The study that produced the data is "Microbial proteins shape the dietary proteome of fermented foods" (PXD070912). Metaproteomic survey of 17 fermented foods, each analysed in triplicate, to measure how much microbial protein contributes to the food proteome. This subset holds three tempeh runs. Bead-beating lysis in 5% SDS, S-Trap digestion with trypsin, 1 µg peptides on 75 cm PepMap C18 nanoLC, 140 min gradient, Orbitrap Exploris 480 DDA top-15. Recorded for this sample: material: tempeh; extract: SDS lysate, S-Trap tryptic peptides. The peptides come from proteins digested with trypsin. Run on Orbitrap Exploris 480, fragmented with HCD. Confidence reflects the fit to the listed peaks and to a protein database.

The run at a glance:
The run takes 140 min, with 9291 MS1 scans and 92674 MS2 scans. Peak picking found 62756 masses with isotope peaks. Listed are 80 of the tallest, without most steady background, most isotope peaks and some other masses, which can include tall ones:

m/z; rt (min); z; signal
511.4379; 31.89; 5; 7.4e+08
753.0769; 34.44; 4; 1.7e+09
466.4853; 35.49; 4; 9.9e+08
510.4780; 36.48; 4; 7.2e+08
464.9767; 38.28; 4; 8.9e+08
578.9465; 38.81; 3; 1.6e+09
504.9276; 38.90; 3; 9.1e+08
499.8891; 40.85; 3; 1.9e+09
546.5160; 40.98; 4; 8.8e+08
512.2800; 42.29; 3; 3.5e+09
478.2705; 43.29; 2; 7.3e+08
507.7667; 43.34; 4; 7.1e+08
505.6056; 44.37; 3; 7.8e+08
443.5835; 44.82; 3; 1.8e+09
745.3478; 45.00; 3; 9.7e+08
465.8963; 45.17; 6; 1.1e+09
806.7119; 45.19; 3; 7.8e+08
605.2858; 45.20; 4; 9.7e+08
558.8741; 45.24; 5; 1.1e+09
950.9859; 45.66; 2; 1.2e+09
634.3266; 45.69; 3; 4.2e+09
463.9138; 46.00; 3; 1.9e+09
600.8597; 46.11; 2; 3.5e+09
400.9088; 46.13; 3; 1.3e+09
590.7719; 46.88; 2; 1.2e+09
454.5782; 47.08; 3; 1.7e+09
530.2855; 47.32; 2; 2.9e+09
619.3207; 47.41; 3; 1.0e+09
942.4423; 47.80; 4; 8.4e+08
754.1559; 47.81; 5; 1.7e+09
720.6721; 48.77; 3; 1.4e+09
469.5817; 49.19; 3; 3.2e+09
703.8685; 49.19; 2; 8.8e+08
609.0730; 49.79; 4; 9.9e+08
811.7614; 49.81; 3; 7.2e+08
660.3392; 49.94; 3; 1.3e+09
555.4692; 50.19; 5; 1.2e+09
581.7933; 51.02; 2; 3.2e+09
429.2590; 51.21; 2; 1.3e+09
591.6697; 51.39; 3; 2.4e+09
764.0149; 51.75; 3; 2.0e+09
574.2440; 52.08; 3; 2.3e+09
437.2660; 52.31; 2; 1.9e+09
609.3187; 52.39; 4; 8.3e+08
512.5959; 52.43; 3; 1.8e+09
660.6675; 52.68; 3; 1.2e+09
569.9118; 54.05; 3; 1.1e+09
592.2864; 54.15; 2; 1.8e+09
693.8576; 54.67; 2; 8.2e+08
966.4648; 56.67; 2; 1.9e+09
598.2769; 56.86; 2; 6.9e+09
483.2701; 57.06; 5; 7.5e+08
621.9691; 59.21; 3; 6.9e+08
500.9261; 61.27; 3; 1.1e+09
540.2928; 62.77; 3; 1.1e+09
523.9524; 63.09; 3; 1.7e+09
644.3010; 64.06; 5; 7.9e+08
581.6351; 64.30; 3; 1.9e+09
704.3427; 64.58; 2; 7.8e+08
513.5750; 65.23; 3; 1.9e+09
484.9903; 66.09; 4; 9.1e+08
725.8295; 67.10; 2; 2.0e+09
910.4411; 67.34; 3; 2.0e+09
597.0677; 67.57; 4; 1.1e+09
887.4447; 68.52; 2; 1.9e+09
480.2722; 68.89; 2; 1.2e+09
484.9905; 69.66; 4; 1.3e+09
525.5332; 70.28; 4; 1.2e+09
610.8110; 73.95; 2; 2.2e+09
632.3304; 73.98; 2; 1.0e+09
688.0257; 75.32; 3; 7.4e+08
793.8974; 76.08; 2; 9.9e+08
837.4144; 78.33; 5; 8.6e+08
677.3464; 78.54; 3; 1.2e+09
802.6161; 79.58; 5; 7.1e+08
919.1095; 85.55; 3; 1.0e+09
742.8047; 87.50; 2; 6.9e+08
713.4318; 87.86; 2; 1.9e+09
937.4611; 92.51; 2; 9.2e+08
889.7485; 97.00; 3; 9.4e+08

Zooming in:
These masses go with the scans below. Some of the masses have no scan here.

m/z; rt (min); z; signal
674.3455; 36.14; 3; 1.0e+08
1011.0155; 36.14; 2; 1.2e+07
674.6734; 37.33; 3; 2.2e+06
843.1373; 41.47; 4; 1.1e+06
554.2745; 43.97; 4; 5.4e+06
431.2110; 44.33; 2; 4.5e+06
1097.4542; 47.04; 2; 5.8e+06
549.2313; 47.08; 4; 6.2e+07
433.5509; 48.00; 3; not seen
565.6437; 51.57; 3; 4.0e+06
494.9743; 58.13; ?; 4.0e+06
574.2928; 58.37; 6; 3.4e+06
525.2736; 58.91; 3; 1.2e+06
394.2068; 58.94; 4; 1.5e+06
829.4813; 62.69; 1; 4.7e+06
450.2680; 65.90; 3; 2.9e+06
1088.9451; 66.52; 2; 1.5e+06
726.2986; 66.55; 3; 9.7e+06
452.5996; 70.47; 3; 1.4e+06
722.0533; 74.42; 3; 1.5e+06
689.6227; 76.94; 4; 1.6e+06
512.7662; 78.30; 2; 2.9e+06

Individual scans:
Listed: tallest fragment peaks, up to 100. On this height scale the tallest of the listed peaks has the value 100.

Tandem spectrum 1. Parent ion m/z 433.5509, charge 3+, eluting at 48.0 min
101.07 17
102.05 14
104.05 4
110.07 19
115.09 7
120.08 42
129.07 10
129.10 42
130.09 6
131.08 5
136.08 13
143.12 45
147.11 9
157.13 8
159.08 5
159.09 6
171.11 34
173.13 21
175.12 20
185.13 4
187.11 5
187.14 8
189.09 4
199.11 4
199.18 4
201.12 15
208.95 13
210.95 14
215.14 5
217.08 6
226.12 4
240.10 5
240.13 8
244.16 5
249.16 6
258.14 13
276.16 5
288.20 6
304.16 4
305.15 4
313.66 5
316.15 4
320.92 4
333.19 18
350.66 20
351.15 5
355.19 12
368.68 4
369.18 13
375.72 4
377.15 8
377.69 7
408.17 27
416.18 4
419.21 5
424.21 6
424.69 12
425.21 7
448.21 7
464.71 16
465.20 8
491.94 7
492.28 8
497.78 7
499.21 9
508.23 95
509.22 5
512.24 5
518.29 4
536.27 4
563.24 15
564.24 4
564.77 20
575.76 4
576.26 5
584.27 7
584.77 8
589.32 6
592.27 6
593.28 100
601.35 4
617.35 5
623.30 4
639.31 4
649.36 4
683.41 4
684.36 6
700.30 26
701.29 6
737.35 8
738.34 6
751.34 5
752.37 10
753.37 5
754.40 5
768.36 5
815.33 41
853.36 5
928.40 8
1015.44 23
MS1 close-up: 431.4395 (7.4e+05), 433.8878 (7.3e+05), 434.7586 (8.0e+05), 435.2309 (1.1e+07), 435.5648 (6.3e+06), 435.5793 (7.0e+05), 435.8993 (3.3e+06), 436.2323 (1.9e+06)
Best candidate: IGISIDHDDGTR (prob. 99%)
What each peak is: Imm-H (110.07); internal GT-CO (131.08); a2+ (143.12); internal GT (159.08); b2+ (171.11); internal IS-CO (173.13); y1+ (175.12); internal IS (201.12); internal GIS (258.14); y2+ (276.16); internal SID (316.15); y3+ (333.19); y6++ (350.66); y7++ (408.17); y4+ (448.21); y8++ (464.71); y9-H2O++ (499.21); y9++ (508.23); b10++ (512.24); y5+ (563.24); y10++ (564.77); y11-H2O++ (584.27); y11-NH3++ (584.77); y11++ (593.28); y6+ (700.30); y7+ (815.33); y8+ (928.40); y9+ (1015.44)

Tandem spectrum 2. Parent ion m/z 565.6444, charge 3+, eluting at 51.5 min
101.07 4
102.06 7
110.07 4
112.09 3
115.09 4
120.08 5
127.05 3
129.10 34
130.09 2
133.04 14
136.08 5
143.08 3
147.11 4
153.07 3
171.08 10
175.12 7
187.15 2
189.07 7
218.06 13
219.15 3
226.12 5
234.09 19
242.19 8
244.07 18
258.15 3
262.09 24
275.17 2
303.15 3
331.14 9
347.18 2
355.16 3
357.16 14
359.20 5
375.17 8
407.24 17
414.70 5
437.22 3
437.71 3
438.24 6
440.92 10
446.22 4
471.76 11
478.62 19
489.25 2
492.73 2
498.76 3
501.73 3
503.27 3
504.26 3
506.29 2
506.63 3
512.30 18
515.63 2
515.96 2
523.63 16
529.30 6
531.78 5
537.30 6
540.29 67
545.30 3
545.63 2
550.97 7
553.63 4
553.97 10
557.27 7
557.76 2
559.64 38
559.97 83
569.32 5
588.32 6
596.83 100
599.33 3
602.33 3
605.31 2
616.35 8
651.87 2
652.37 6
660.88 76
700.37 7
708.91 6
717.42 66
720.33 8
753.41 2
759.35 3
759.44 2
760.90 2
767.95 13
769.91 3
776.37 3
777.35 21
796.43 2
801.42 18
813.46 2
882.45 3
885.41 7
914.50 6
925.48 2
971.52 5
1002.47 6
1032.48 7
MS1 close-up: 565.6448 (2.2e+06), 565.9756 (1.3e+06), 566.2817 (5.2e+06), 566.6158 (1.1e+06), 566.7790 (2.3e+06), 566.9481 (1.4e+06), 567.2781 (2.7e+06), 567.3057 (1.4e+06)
Best candidate: C[+57.0215]TLKLHENIARPSR (prob. 99%)
What each peak is: Imm-E (102.06); Imm-H (110.07); Imm-R-NH3 (112.09); a1+ (133.04); y1+ (175.12); a2+ (234.09); internal LK (242.19); b2-H2O+ (244.07); b2+ (262.09); a3+ (347.18); b3-H2O+ (357.16); y3+ (359.20); b3+ (375.17); y7++ (407.24); y11+++ (440.92); y8++ (471.76); y12+++ (478.62); b8++ (498.76); b4+ (503.27); y13+++ (512.30); y9-NH3++ (531.78); y9++ (540.29); p-H2O+++ (559.64); p-NH3+++ (559.97); y5-NH3+ (569.32); y10-NH3++ (588.32); y10++ (596.83); b5-NH3+ (599.33); b5+ (616.35); y11-NH3++ (652.37); y11++ (660.88); y12-NH3++ (708.91); y12++ (717.42); b6+ (753.41); b13++ (760.90); y13++ (767.95); y7+ (813.46); b7+ (882.45); y8-NH3+ (925.48)

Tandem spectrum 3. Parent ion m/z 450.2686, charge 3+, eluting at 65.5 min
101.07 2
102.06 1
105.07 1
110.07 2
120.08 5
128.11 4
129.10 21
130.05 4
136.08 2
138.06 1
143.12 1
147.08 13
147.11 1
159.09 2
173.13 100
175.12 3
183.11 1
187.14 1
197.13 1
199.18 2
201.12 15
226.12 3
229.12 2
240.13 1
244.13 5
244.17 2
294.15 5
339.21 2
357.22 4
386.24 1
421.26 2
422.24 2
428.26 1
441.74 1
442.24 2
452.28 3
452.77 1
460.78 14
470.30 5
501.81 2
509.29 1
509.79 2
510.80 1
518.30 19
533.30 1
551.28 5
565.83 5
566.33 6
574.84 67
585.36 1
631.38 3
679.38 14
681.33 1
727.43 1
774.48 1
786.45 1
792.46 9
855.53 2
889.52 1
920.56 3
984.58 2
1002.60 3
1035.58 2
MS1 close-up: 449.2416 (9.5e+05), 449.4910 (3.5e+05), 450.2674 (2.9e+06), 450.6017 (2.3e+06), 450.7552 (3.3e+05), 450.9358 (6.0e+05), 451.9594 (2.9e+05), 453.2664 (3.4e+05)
Best candidate: SIIDKIKEKFQ (prob. 99%)
What each peak is: Imm-Q (101.07); Imm-E (102.06); Imm-F (120.08); y1-NH3+ (130.05); y1+ (147.08); a2+ (173.13); b2-H2O+ (183.11); b2+ (201.12); internal ID (229.12); internal DK (244.13); y2+ (294.15); internal IDK (357.22); internal KEK (386.24); y10+++ (421.26); y3+ (422.24); y7++ (460.78); internal IIDK (470.30); y8-H2O++ (509.29); y8-NH3++ (509.79); y8++ (518.30); y4+ (551.28); y9-H2O++ (565.83); y9-NH3++ (566.33); y9++ (574.84); y10++ (631.38); y5+ (679.38); y6+ (792.46); y7+ (920.56)

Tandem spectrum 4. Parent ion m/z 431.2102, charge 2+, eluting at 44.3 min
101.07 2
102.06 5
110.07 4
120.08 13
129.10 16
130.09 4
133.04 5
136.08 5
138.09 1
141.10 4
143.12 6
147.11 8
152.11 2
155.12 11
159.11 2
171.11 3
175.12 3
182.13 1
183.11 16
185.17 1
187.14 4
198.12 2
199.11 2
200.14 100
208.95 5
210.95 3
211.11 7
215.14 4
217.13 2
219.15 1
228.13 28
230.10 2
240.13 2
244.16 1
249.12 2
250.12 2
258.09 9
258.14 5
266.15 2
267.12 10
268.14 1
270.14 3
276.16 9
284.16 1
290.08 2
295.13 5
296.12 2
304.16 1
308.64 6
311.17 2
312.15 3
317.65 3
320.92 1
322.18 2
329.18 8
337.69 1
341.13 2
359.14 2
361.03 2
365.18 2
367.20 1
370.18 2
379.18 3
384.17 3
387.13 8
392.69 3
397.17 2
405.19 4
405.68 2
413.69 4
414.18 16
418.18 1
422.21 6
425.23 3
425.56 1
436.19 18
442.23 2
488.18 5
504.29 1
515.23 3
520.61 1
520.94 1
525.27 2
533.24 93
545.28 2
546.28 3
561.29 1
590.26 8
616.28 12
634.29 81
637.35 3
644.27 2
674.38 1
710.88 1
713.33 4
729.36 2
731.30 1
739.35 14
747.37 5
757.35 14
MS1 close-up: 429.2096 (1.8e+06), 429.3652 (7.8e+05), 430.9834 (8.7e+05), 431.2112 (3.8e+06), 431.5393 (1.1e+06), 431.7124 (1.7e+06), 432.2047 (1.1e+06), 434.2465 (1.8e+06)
Best candidate: NLTPC[+57.0215]EK (prob. 99%)
What each peak is: Imm-E (102.06); y1-H2O+ (129.10); y1-NH3+ (130.09); Imm-C(cam) (133.04); y1+ (147.11); internal TP-CO (171.11); internal LT-CO (187.14); internal TP (199.11); a2+ (200.14); b2-NH3+ (211.11); internal LT (215.14); b2+ (228.13); internal PC[+57.0215]-CO (230.10); internal PC[+57.0215] (258.09); y2-H2O+ (258.14); y4++ (267.12); y2+ (276.16); internal C[+57.0215]E (290.08); y5-H2O++ (308.64); b3-H2O+ (311.17); b3-NH3+ (312.15); y5++ (317.65); b3+ (329.18); internal TPC[+57.0215]-H2O (341.13); internal TPC[+57.0215] (359.14); y6-H2O++ (365.18); internal PC[+57.0215]E (387.13); y3-H2O+ (418.18); p-H2O++ (422.21); y3+ (436.19); internal TPC[+57.0215]E (488.18); y4-H2O+ (515.23); y4+ (533.24); y5-H2O+ (616.28); y5+ (634.29); y6-H2O+ (729.36); y6+ (747.37)

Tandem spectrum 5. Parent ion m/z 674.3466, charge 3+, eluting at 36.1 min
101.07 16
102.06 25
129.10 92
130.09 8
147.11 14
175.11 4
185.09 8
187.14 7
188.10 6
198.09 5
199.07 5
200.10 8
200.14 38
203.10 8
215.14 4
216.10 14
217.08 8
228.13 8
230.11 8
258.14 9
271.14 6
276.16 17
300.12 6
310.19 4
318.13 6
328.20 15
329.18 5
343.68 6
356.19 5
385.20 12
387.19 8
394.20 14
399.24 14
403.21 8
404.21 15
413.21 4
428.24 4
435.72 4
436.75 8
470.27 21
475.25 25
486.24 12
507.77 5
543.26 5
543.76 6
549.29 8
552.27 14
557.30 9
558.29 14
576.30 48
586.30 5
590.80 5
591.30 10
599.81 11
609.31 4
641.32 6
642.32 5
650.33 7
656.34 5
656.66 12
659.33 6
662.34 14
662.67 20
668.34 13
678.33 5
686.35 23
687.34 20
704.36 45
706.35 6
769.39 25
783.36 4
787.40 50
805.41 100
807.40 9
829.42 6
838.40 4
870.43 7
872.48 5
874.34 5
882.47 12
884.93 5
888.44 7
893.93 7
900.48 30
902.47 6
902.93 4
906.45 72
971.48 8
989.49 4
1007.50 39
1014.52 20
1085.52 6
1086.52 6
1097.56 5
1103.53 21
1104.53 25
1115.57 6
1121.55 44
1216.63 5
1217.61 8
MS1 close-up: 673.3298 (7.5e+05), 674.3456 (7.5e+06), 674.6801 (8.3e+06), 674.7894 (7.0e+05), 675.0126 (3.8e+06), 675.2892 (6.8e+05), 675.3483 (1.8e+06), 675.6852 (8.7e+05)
Best candidate: AKQAASETLNTTTQTAQEK (prob. 99%)
What each peak is: Imm-Q (101.07); Imm-E (102.06); y1-H2O+ (129.10); y1-NH3+ (130.09); y1+ (147.11); internal TT-CO (175.11); internal TT-H2O (185.09); internal TL-CO (187.14); internal NT-CO (188.10); internal NT-H2O (198.09); internal SE-H2O (199.07); internal QA (200.10); b2+ (200.14); internal TT (203.10); internal TL (215.14); internal NT (216.10); internal SE (217.08); internal LN (228.13); internal TQ (230.11); y2-H2O+ (258.14); internal QAA (271.14); y2+ (276.16); internal SET-H2O (300.12); b3-H2O+ (310.19); internal SET (318.13); b3+ (328.20); internal TLN (329.18); b7++ (343.68); b8-H2O++ (385.20); y3-NH3+ (387.19); b8++ (394.20); b4+ (399.24); y7++ (403.21); y3+ (404.21); b5+ (470.27); y4+ (475.25); b10++ (507.77); b11-H2O++ (549.29); y10-H2O++ (552.27); b6+ (557.30); b11++ (558.29); y5+ (576.30); b12-H2O++ (599.81); b13-H2O++ (650.33); y12++ (668.34); b7+ (686.35); y6-NH3+ (687.34); y6+ (704.36); b8-H2O+ (769.39); b8+ (787.40); y7+ (805.41); a9+ (872.48); b9-H2O+ (882.47); y8-H2O+ (888.44); b9+ (900.48); y17-NH3++ (902.93); y8+ (906.45); y9-H2O+ (989.49); y9+ (1007.50); b10+ (1014.52); b11-H2O+ (1097.56); y10-H2O+ (1103.53); y10-NH3+ (1104.53); b11+ (1115.57); y10+ (1121.55); b12+ (1216.63); y11-NH3+ (1217.61)

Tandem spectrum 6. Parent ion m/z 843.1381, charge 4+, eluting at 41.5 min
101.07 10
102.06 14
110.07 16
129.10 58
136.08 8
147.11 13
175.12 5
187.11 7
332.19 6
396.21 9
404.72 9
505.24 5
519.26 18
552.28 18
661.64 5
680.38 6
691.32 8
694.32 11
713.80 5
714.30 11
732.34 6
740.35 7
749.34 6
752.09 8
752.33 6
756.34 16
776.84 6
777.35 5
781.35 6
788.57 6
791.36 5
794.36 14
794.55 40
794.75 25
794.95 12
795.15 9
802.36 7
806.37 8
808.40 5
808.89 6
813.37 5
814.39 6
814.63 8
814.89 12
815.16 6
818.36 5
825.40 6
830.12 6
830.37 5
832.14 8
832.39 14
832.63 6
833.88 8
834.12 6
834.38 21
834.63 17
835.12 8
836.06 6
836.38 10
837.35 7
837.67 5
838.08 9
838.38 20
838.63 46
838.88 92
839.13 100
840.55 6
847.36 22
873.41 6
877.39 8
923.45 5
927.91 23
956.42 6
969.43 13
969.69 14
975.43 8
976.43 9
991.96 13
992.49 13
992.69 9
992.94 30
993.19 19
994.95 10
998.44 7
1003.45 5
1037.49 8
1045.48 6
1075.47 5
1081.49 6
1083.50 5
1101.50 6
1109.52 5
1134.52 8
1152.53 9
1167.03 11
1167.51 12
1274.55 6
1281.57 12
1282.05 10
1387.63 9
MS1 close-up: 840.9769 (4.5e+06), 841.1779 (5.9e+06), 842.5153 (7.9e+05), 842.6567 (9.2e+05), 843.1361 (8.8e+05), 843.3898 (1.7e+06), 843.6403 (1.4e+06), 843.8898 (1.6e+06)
Best candidate: DVTREMDQQGNLKTENETQDNDQKGYGGAK (prob. 99%)
What each peak is: Imm-Q (101.07); Imm-E (102.06); y1-H2O+ (129.10); Imm-Y (136.08); y1+ (147.11); a2+ (187.11); y4+ (332.19); y8-NH3++ (396.21); y8++ (404.72); y10++ (519.26); y6+ (552.28); y18+++ (661.64); y7+ (680.38); y13++ (691.32); b12++ (694.32); b6+ (732.34); y21+++ (756.34); b14++ (808.89); p-H2O++++ (838.63); p-NH3++++ (838.88); p-NH3++++ isotope (839.13); b7+ (847.36); b15++ (873.41); y16++ (877.39); y9+ (923.45); y17++ (927.91); b8+ (975.43); b8+ isotope (976.43); y18++ (991.96); b17++ (994.95); y10+ (1037.49); b18++ (1045.48); b19++ (1109.52); y11-H2O+ (1134.52); y11+ (1152.53); b20++ (1167.03); b11+ (1274.55); b22++ (1281.57); b12+ (1387.63)

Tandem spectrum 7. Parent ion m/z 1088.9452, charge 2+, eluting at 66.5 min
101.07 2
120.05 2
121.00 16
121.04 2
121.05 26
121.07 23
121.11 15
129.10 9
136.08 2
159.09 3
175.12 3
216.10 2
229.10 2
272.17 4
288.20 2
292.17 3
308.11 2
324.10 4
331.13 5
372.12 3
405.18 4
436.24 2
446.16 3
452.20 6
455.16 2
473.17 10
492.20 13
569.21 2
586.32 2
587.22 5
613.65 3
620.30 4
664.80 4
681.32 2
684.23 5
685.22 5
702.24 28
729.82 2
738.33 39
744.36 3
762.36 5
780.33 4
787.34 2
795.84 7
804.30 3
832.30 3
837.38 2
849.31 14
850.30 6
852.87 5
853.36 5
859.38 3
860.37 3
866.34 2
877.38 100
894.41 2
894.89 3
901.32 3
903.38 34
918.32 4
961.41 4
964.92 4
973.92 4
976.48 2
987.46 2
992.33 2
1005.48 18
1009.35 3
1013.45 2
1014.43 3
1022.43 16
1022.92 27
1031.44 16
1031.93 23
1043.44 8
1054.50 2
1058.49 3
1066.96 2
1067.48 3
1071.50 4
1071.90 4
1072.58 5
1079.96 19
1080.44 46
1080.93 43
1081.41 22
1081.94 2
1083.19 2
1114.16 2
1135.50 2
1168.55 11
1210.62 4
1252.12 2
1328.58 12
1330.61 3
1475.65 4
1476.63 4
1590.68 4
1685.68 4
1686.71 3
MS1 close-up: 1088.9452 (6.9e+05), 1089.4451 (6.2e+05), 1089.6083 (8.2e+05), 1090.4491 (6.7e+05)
Best candidate: C[+39.9949]LDTNDFC[+57.0215]YKPC[+57.0215]KSRDD (prob. 70%)
What each peak is: Imm-Y (136.08); internal TN (216.10); a2+ (229.10); internal YK (292.17); internal FC[+57.0215] (308.11); internal C[+57.0215]Y (324.10); internal DTN (331.13); b3+ (372.12); y3+ (405.18); internal C[+57.0215]YK (452.20); b4-H2O+ (455.16); b4+ (473.17); y4+ (492.20); b5-H2O+ (569.21); b5+ (587.22); y5+ (620.30); y10++ (664.80); b6-H2O+ (684.23); b6-NH3+ (685.22); b6+ (702.24); y11-NH3++ (729.82); y11++ (738.33); y6+ (780.33); y12-NH3++ (787.34); y12++ (795.84); b7-NH3+ (832.30); b7+ (849.31); y13++ (852.87); y7-H2O+ (859.38); y7-NH3+ (860.37); y7+ (877.38); y14-NH3++ (894.89); y14++ (903.38); b15++ (964.92); y8-H2O+ (987.46); b8-NH3+ (992.33); y8+ (1005.48); b8+ (1009.35); b16++ (1022.43); b16++ isotope (1022.92); p-H2O++ (1079.96); p-NH3++ (1080.44); y9+ (1168.55); y10+ (1328.58); y11+ (1475.65); y12+ (1590.68); b13+ (1685.68); y13-H2O+ (1686.71)

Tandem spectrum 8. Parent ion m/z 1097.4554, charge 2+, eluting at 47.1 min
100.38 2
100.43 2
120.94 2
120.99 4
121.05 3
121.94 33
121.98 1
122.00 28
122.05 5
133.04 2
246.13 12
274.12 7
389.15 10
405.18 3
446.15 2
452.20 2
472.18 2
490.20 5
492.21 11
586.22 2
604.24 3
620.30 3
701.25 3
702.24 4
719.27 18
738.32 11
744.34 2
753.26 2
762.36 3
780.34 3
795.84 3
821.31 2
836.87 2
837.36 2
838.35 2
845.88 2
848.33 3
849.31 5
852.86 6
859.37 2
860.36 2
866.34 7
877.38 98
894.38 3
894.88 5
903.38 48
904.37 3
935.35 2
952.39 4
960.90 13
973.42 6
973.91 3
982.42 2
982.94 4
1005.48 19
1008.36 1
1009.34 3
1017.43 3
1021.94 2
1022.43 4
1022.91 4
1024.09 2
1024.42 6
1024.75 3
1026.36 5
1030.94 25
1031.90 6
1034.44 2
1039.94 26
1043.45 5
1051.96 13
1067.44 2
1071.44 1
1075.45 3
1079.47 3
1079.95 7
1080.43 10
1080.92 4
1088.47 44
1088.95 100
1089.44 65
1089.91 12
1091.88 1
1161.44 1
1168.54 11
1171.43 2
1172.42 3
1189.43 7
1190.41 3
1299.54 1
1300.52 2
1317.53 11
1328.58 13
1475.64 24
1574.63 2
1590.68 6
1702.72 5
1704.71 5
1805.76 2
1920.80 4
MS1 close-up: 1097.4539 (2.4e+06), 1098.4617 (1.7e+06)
Best candidate: C[+57.0215]LDTNDFC[+57.0215]YKPC[+57.0215]KSRDD (prob. 99%)
What each peak is: a1+ (133.04); a2+ (246.13); b2+ (274.12); b3+ (389.15); y3+ (405.18); internal DTND (446.15); internal C[+57.0215]YK (452.20); b4-H2O+ (472.18); b4+ (490.20); y4+ (492.21); b5+ (604.24); y5+ (620.30); b6-H2O+ (701.25); b6-NH3+ (702.24); b6+ (719.27); y11++ (738.32); internal PC[+57.0215]KSRD (744.34); y6+ (780.34); y12++ (795.84); a7+ (838.35); b7-H2O+ (848.33); b7-NH3+ (849.31); y13++ (852.86); y7-H2O+ (859.37); y7-NH3+ (860.36); b7+ (866.34); y7+ (877.38); y14-H2O++ (894.38); y14-NH3++ (894.88); y14++ (903.38); y15-NH3++ (952.39); y15++ (960.90); b15++ (973.42); y8+ (1005.48); b8-H2O+ (1008.36); b8-NH3+ (1009.34); y16++ (1017.43); b16-H2O++ (1021.94); b16-NH3++ (1022.43); b8+ (1026.36); b16++ (1030.94); p-NH3++ (1088.95); a9+ (1161.44); y9+ (1168.54); b9-H2O+ (1171.43); b9+ (1189.43); b10+ (1317.53); y10+ (1328.58); y11+ (1475.64); y12+ (1590.68); b13+ (1702.72); y13+ (1704.71); y14+ (1805.76); y15+ (1920.80)

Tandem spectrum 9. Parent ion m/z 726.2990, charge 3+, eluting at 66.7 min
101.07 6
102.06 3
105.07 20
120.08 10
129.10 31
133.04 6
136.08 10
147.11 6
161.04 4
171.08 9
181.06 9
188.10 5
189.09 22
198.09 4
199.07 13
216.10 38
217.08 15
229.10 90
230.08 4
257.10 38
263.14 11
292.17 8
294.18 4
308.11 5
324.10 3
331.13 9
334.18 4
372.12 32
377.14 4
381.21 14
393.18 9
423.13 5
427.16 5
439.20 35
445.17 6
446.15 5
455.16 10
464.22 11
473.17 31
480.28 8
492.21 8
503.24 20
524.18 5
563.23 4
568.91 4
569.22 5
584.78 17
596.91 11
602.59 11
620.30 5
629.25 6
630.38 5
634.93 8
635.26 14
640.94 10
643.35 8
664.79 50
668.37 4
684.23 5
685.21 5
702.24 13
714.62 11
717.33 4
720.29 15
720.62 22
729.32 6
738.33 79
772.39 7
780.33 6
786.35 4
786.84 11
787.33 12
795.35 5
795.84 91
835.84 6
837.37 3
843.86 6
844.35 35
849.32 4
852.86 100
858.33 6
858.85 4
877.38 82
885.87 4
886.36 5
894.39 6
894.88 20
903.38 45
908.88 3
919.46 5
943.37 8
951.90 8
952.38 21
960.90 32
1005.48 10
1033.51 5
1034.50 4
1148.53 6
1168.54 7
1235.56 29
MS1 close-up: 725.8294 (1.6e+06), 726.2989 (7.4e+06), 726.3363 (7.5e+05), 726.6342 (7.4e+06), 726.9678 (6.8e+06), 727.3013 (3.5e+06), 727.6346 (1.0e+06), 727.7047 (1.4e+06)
Against scan 8, the neutral mass is about 17.02 Da lighter. The peaks in common include that scan's y7+, y8+, y9+, y11++, y12++, y13++, y14++ and y15++. Moved by the same mass: scan 8's b2+ to 257.10, b3+ to 372.12, b4+ to 473.17, b6+ to 702.24.
Best candidate: C[+39.9949]LDTNDFC[+57.0215]YKPC[+57.0215]KSRDD (prob. 75%)
What each peak is: Imm-F (120.08); Imm-C(cam) (133.04); Imm-Y (136.08); internal TN-CO (188.10); internal DT-CO (189.09); internal TN-H2O (198.09); internal DT-H2O (199.07); internal TN (216.10); internal DT (217.08); a2+ (229.10); internal ND (230.08); b2+ (257.10); internal YK (292.17); internal FC[+57.0215] (308.11); internal C[+57.0215]Y (324.10); internal DTN (331.13); b3+ (372.12); internal NDF (377.14); internal DFC[+57.0215] (423.13); y7++ (439.20); a4+ (445.17); internal DTND (446.15); b4-H2O+ (455.16); b4+ (473.17); y4+ (492.21); y8++ (503.24); y9++ (584.78); y14+++ (602.59); y5+ (620.30); y15+++ (640.94); y10++ (664.79); b6-H2O+ (684.23); b6-NH3+ (685.21); b6+ (702.24); p-H2O+++ (720.29); p-NH3+++ (720.62); y11-H2O++ (729.32); y11++ (738.33); y6+ (780.33); y12-H2O++ (786.84); y12-NH3++ (787.33); y12++ (795.84); y13-NH3++ (844.35); y13++ (852.86); y7+ (877.38); y14-NH3++ (894.88); y14++ (903.38); y15-H2O++ (951.90); y15-NH3++ (952.38); y15++ (960.90); y8+ (1005.48); y9+ (1168.54)

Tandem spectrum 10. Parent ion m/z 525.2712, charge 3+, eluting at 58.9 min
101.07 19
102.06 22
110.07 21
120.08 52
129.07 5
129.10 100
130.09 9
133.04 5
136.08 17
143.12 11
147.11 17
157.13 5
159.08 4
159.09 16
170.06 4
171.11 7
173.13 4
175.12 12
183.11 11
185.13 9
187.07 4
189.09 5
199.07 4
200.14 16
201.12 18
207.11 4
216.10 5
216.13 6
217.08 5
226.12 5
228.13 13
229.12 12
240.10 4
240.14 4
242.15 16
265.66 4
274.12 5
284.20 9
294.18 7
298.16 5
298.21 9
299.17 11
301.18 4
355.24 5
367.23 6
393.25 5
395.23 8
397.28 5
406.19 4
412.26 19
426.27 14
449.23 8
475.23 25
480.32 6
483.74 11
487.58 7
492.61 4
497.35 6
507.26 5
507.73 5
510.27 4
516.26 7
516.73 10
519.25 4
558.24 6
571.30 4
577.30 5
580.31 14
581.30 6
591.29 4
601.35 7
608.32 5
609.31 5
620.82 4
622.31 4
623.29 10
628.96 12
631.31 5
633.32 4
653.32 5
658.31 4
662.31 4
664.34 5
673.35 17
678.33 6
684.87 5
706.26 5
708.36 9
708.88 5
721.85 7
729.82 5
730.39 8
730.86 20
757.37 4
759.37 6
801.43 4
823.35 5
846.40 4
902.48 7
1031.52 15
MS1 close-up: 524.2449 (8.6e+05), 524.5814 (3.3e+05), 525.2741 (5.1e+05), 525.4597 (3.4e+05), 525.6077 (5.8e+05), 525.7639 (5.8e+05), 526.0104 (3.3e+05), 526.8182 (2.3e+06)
Best candidate: IDWKETAEAHVFK (prob. 99%)
What each peak is: Imm-E (102.06); Imm-H (110.07); Imm-F (120.08); y1-H2O+ (129.10); y1-NH3+ (130.09); y1+ (147.11); Imm-W (159.09); a2+ (201.12); b2+ (229.12); y4++ (265.66); y2+ (294.18); y5++ (301.18); y3+ (393.25); y11+++ (449.23); y12+++ (487.58); y9-H2O++ (507.26); y9++ (516.26); y10-H2O++ (571.30); y10++ (580.31); b10++ (591.29); y5+ (601.35); y11-H2O++ (664.34); y11++ (673.35); y12-H2O++ (721.85); y6+ (730.39); y12++ (730.86); y7+ (801.43); y8+ (902.48); y9+ (1031.52)

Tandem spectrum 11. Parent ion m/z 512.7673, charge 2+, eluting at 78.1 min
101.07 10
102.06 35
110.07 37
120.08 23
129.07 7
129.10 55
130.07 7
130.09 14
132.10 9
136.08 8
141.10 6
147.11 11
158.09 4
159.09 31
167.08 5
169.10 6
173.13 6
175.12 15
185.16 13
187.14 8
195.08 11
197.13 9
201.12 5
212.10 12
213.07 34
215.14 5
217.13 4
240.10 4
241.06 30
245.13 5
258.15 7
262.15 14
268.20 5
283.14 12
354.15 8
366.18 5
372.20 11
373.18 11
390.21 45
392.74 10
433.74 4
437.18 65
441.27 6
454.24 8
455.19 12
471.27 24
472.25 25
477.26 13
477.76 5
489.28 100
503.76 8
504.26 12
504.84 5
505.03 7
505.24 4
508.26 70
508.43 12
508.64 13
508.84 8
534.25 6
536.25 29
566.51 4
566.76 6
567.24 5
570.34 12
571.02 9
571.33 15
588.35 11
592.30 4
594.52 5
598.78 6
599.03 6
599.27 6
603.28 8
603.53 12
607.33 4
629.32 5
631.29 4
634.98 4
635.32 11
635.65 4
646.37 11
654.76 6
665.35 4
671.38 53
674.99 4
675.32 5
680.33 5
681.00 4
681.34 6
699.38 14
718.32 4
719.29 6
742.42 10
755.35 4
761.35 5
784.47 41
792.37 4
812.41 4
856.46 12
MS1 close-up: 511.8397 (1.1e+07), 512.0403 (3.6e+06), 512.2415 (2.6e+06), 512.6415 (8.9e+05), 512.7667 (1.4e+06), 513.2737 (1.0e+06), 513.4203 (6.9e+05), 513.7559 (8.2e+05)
Best candidate: KIFMDQSR (prob. 65%)
What each peak is: Imm-Q (101.07); Imm-F (120.08); y1-NH3+ (158.09); y1+ (175.12); y2-NH3+ (245.13); y2+ (262.15); y3-H2O+ (372.20); y3-NH3+ (373.18); y3+ (390.21); p-H2O++ (503.76); y4+ (505.24); a5+ (607.33); b5+ (635.32)

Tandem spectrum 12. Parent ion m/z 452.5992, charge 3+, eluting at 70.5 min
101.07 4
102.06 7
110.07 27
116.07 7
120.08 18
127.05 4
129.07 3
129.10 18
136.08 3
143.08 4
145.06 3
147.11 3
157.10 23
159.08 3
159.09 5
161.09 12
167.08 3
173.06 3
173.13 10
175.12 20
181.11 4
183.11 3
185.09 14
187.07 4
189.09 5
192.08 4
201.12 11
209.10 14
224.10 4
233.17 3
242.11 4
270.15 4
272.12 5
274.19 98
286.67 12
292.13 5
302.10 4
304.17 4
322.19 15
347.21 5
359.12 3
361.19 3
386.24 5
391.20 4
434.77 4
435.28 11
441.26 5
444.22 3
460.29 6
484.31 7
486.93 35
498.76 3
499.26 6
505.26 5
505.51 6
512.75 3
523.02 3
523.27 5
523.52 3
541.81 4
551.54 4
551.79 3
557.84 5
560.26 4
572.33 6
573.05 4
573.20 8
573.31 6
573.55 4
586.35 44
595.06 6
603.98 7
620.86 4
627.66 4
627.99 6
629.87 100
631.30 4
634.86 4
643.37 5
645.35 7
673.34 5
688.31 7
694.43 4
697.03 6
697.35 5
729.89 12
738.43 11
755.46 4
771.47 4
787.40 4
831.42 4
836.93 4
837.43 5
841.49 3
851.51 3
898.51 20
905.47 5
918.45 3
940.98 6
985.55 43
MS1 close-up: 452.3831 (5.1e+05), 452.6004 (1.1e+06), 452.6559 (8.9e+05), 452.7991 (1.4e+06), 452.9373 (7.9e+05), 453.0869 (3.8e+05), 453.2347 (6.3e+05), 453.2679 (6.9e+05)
Best candidate: PSGFVLPIRDVR (prob. 99%)
What each peak is: Imm-F (120.08); internal SG-H2O (127.05); internal SG (145.06); a2+ (157.10); b2-H2O+ (167.08); y1+ (175.12); b2+ (185.09); b3-H2O+ (224.10); b3+ (242.11); y2+ (274.19); internal SGF (292.13); internal GFV (304.17); internal SGFV (391.20); y7++ (434.77); y8++ (484.31); b10++ (541.81); y9++ (557.84); y10++ (586.35); y11-H2O++ (620.86); y11++ (629.87); y6-NH3+ (738.43); y6+ (755.46); y7-NH3+ (851.51)

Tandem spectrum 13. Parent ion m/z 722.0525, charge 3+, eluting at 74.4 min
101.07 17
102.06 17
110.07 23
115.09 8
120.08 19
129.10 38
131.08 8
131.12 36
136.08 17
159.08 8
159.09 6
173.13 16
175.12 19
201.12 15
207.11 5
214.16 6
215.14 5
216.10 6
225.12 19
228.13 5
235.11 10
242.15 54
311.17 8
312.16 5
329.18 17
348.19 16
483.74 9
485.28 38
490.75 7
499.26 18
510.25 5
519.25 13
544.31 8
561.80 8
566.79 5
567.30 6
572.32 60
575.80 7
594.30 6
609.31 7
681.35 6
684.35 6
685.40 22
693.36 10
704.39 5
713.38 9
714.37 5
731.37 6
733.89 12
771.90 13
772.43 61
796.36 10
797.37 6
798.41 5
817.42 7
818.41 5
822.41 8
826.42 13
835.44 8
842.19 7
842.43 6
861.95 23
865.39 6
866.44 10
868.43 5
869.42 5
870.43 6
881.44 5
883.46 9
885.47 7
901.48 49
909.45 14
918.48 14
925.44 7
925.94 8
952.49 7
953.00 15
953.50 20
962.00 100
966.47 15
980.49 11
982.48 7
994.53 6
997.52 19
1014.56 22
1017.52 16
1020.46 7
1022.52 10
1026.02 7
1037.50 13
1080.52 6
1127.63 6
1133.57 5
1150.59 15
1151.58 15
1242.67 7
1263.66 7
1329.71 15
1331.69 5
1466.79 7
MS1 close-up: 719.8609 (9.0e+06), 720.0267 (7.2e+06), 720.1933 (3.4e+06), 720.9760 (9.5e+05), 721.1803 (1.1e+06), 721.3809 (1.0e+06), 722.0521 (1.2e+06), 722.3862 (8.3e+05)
Best candidate: IQSLAGQHSDILESLSPNVR (prob. 99%)
What each peak is: Imm-Q (101.07); Imm-E (102.06); Imm-H (110.07); internal SL-CO (173.13); y1+ (175.12); internal SL (201.12); a2+ (214.16); internal QS (216.10); b2-NH3+ (225.12); b2+ (242.15); b3-H2O+ (311.17); b3-NH3+ (312.16); b3+ (329.18); y4+ (485.28); y9-NH3++ (499.26); b10-H2O++ (510.25); b10++ (519.25); b11-H2O++ (566.79); y5+ (572.32); b11++ (575.80); b7-NH3+ (681.35); y6+ (685.40); b14-H2O++ (731.37); y13++ (733.89); y7+ (772.43); b8-NH3+ (818.41); y15++ (826.42); b8+ (835.44); y16++ (861.95); y8-H2O+ (883.46); y8+ (901.48); y17++ (918.48); y18-H2O++ (953.00); y18-NH3++ (953.50); y18++ (962.00); y9+ (1014.56); y19-NH3++ (1017.52); y19++ (1026.02); b10+ (1037.50); y10+ (1127.63); b11-NH3+ (1133.57); b11+ (1150.59); y11+ (1242.67); b12+ (1263.66); y12+ (1329.71)

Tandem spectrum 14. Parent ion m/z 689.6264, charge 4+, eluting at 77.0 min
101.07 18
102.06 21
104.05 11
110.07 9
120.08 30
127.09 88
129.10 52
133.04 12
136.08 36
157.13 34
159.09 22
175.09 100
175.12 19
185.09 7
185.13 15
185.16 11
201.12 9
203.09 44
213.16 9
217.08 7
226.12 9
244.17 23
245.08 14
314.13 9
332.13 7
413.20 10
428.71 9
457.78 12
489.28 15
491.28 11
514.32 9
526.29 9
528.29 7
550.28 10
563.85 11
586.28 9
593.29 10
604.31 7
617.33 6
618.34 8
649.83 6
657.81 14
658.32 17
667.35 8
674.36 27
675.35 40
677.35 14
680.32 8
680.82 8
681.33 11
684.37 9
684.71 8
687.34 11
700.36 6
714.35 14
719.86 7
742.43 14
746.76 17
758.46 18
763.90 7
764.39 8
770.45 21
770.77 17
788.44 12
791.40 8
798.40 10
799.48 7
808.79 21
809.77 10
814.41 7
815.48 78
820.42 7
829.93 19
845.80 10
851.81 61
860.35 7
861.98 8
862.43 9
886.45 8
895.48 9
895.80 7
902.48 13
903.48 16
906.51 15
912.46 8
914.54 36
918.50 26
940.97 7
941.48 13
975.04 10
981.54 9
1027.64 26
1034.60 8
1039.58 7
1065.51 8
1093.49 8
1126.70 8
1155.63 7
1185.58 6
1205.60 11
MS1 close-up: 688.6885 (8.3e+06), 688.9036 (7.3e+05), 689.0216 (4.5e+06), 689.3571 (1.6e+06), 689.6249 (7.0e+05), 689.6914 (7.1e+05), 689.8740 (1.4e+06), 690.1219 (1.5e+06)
Best candidate: AMEDAGLQKSQIDEIVLVGGSTRIPK (prob. 99%)
What each peak is: Imm-Q (101.07); Imm-E (102.06); Imm-M (104.05); y1-H2O+ (129.10); a2+ (175.09); b2+ (203.09); y2+ (244.17); b3+ (332.13); y9++ (457.78); y10++ (514.32); y11++ (563.85); y14++ (742.43); y21+++ (746.76); y7+ (758.46); y22+++ (770.45); y23+++ (808.79); y8+ (815.48); y24+++ (851.81); y25+++ (895.48); y17++ (906.51); b17-H2O++ (912.46); y9+ (914.54); y10+ (1027.64); y19++ (1034.60); y11+ (1126.70)

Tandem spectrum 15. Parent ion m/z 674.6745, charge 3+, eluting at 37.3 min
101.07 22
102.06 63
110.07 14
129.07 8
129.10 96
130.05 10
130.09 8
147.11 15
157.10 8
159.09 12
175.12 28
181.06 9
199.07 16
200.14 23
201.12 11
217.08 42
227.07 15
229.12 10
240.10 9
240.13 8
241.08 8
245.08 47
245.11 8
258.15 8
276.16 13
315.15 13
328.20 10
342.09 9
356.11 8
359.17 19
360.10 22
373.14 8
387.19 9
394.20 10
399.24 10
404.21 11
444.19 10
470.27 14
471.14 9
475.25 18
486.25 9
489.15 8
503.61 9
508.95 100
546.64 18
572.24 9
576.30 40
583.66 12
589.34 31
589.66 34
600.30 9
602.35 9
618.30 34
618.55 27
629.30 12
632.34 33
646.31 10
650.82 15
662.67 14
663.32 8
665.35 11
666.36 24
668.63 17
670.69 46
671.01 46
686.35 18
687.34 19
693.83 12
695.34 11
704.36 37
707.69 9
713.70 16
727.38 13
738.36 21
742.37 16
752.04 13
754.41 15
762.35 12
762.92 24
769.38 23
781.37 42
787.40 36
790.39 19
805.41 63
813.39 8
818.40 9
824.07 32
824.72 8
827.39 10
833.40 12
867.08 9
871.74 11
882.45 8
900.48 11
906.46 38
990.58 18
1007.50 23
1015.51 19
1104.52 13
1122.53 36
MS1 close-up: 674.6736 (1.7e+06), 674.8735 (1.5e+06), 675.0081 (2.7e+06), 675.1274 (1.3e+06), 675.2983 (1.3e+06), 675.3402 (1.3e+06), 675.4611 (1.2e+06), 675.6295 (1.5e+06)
Relative to scan 5, this peptide measures about 0.98 Da heavier. Shared peaks include scan 5's y2+, y3+, y4+, y5+, y6+, y7+, y8+ and y9+. Moved by the same mass: that scan's b10+ to 1015.51, y10+ to 1122.53.
Best candidate: AKQAASETLN[+0.9840]TTTQTAQEK (prob. 99%)
What each peak is: Imm-Q (101.07); Imm-E (102.06); y1-H2O+ (129.10); y1-NH3+ (130.09); y1+ (147.11); b2+ (200.14); y2-H2O+ (258.15); y2+ (276.16); b3+ (328.20); y3-NH3+ (387.19); b8++ (394.20); b4+ (399.24); y3+ (404.21); b5+ (470.27); y4+ (475.25); y5+ (576.30); b12-H2O++ (600.30); b7+ (686.35); y6-NH3+ (687.34); y6+ (704.36); b8-H2O+ (769.38); b8+ (787.40); y7+ (805.41); b9+ (900.48); y8+ (906.46); y9+ (1007.50); b10+ (1015.51); y10-H2O+ (1104.52); y10+ (1122.53)

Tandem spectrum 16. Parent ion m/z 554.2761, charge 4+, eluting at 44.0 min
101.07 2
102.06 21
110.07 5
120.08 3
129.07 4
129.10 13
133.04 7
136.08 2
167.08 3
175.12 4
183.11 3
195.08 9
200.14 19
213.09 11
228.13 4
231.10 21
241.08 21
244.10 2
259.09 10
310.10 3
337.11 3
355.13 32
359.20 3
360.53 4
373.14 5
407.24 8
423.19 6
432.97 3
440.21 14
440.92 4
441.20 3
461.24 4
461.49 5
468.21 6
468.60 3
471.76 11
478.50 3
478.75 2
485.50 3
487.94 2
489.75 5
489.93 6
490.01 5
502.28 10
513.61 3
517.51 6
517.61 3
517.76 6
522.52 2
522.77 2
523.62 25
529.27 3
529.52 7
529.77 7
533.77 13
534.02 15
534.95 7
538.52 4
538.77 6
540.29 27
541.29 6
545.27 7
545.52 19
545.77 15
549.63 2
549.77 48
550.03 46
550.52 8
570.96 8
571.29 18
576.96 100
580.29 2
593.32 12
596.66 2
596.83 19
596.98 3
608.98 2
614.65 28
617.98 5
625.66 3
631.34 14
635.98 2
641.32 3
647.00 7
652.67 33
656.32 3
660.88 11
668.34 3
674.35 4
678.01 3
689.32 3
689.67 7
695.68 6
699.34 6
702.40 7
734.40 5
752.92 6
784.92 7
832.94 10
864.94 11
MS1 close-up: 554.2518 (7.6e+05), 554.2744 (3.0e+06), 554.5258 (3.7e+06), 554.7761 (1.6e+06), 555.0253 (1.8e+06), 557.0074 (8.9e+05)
Best candidate: EENIC[+57.0215]TM[+15.9949]KLHENIARPSR (prob. 99%)
What each peak is: a1+ (102.06); Imm-H (110.07); Imm-C(cam) (133.04); y1+ (175.12); internal NI-CO (200.14); internal NI (228.13); a2+ (231.10); b2-H2O+ (241.08); b2+ (259.09); b3-H2O+ (355.13); y3+ (359.20); y9+++ (360.53); b3+ (373.14); y7++ (407.24); y11+++ (440.92); y15++++ (461.24); y15++++ isotope (461.49); b4-H2O+ (468.21); y8++ (471.76); y16++++ (489.75); y12+++ (489.93); y16++++ isotope (490.01); y13+++ (523.62); y9++ (540.29); p-H2O++++ (549.77); p-H2O++++ isotope (550.03); y14+++ (576.96); y10++ (596.83); y15+++ (614.65); y16+++ (652.67); y11++ (660.88); y17+++ (695.68); y12-CH4SO++ (702.40); y12++ (734.40); y13-CH4SO++ (752.92); y13++ (784.92); y14-CH4SO++ (832.94); y14++ (864.94)

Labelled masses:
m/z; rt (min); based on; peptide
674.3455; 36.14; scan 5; AKQAASETLNTTTQTAQEK
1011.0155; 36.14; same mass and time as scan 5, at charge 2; AKQAASETLNTTTQTAQEK
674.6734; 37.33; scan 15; AKQAASETLN[+0.9840]TTTQTAQEK
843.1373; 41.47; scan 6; DVTREMDQQGNLKTENETQDNDQKGYGGAK
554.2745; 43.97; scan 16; EENIC[+57.0215]TM[+15.9949]KLHENIARPSR
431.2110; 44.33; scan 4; NLTPC[+57.0215]EK
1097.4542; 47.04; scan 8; C[+57.0215]LDTNDFC[+57.0215]YKPC[+57.0215]KSRDD
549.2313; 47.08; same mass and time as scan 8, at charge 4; C[+57.0215]LDTNDFC[+57.0215]YKPC[+57.0215]KSRDD
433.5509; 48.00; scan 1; IGISIDHDDGTR
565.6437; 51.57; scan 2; C[+57.0215]TLKLHENIARPSR
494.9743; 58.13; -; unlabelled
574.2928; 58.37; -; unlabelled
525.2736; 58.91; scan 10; IDWKETAEAHVFK
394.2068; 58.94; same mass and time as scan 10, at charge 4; IDWKETAEAHVFK
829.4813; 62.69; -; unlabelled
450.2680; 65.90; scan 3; SIIDKIKEKFQ
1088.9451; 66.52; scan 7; C[+39.9949]LDTNDFC[+57.0215]YKPC[+57.0215]KSRDD (uncertain)
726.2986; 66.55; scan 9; C[+39.9949]LDTNDFC[+57.0215]YKPC[+57.0215]KSRDD (uncertain)
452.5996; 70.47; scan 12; PSGFVLPIRDVR
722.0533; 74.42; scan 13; IQSLAGQHSDILESLSPNVR
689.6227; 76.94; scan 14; AMEDAGLQKSQIDEIVLVGGSTRIPK
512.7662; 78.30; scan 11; KIFMDQSR (uncertain)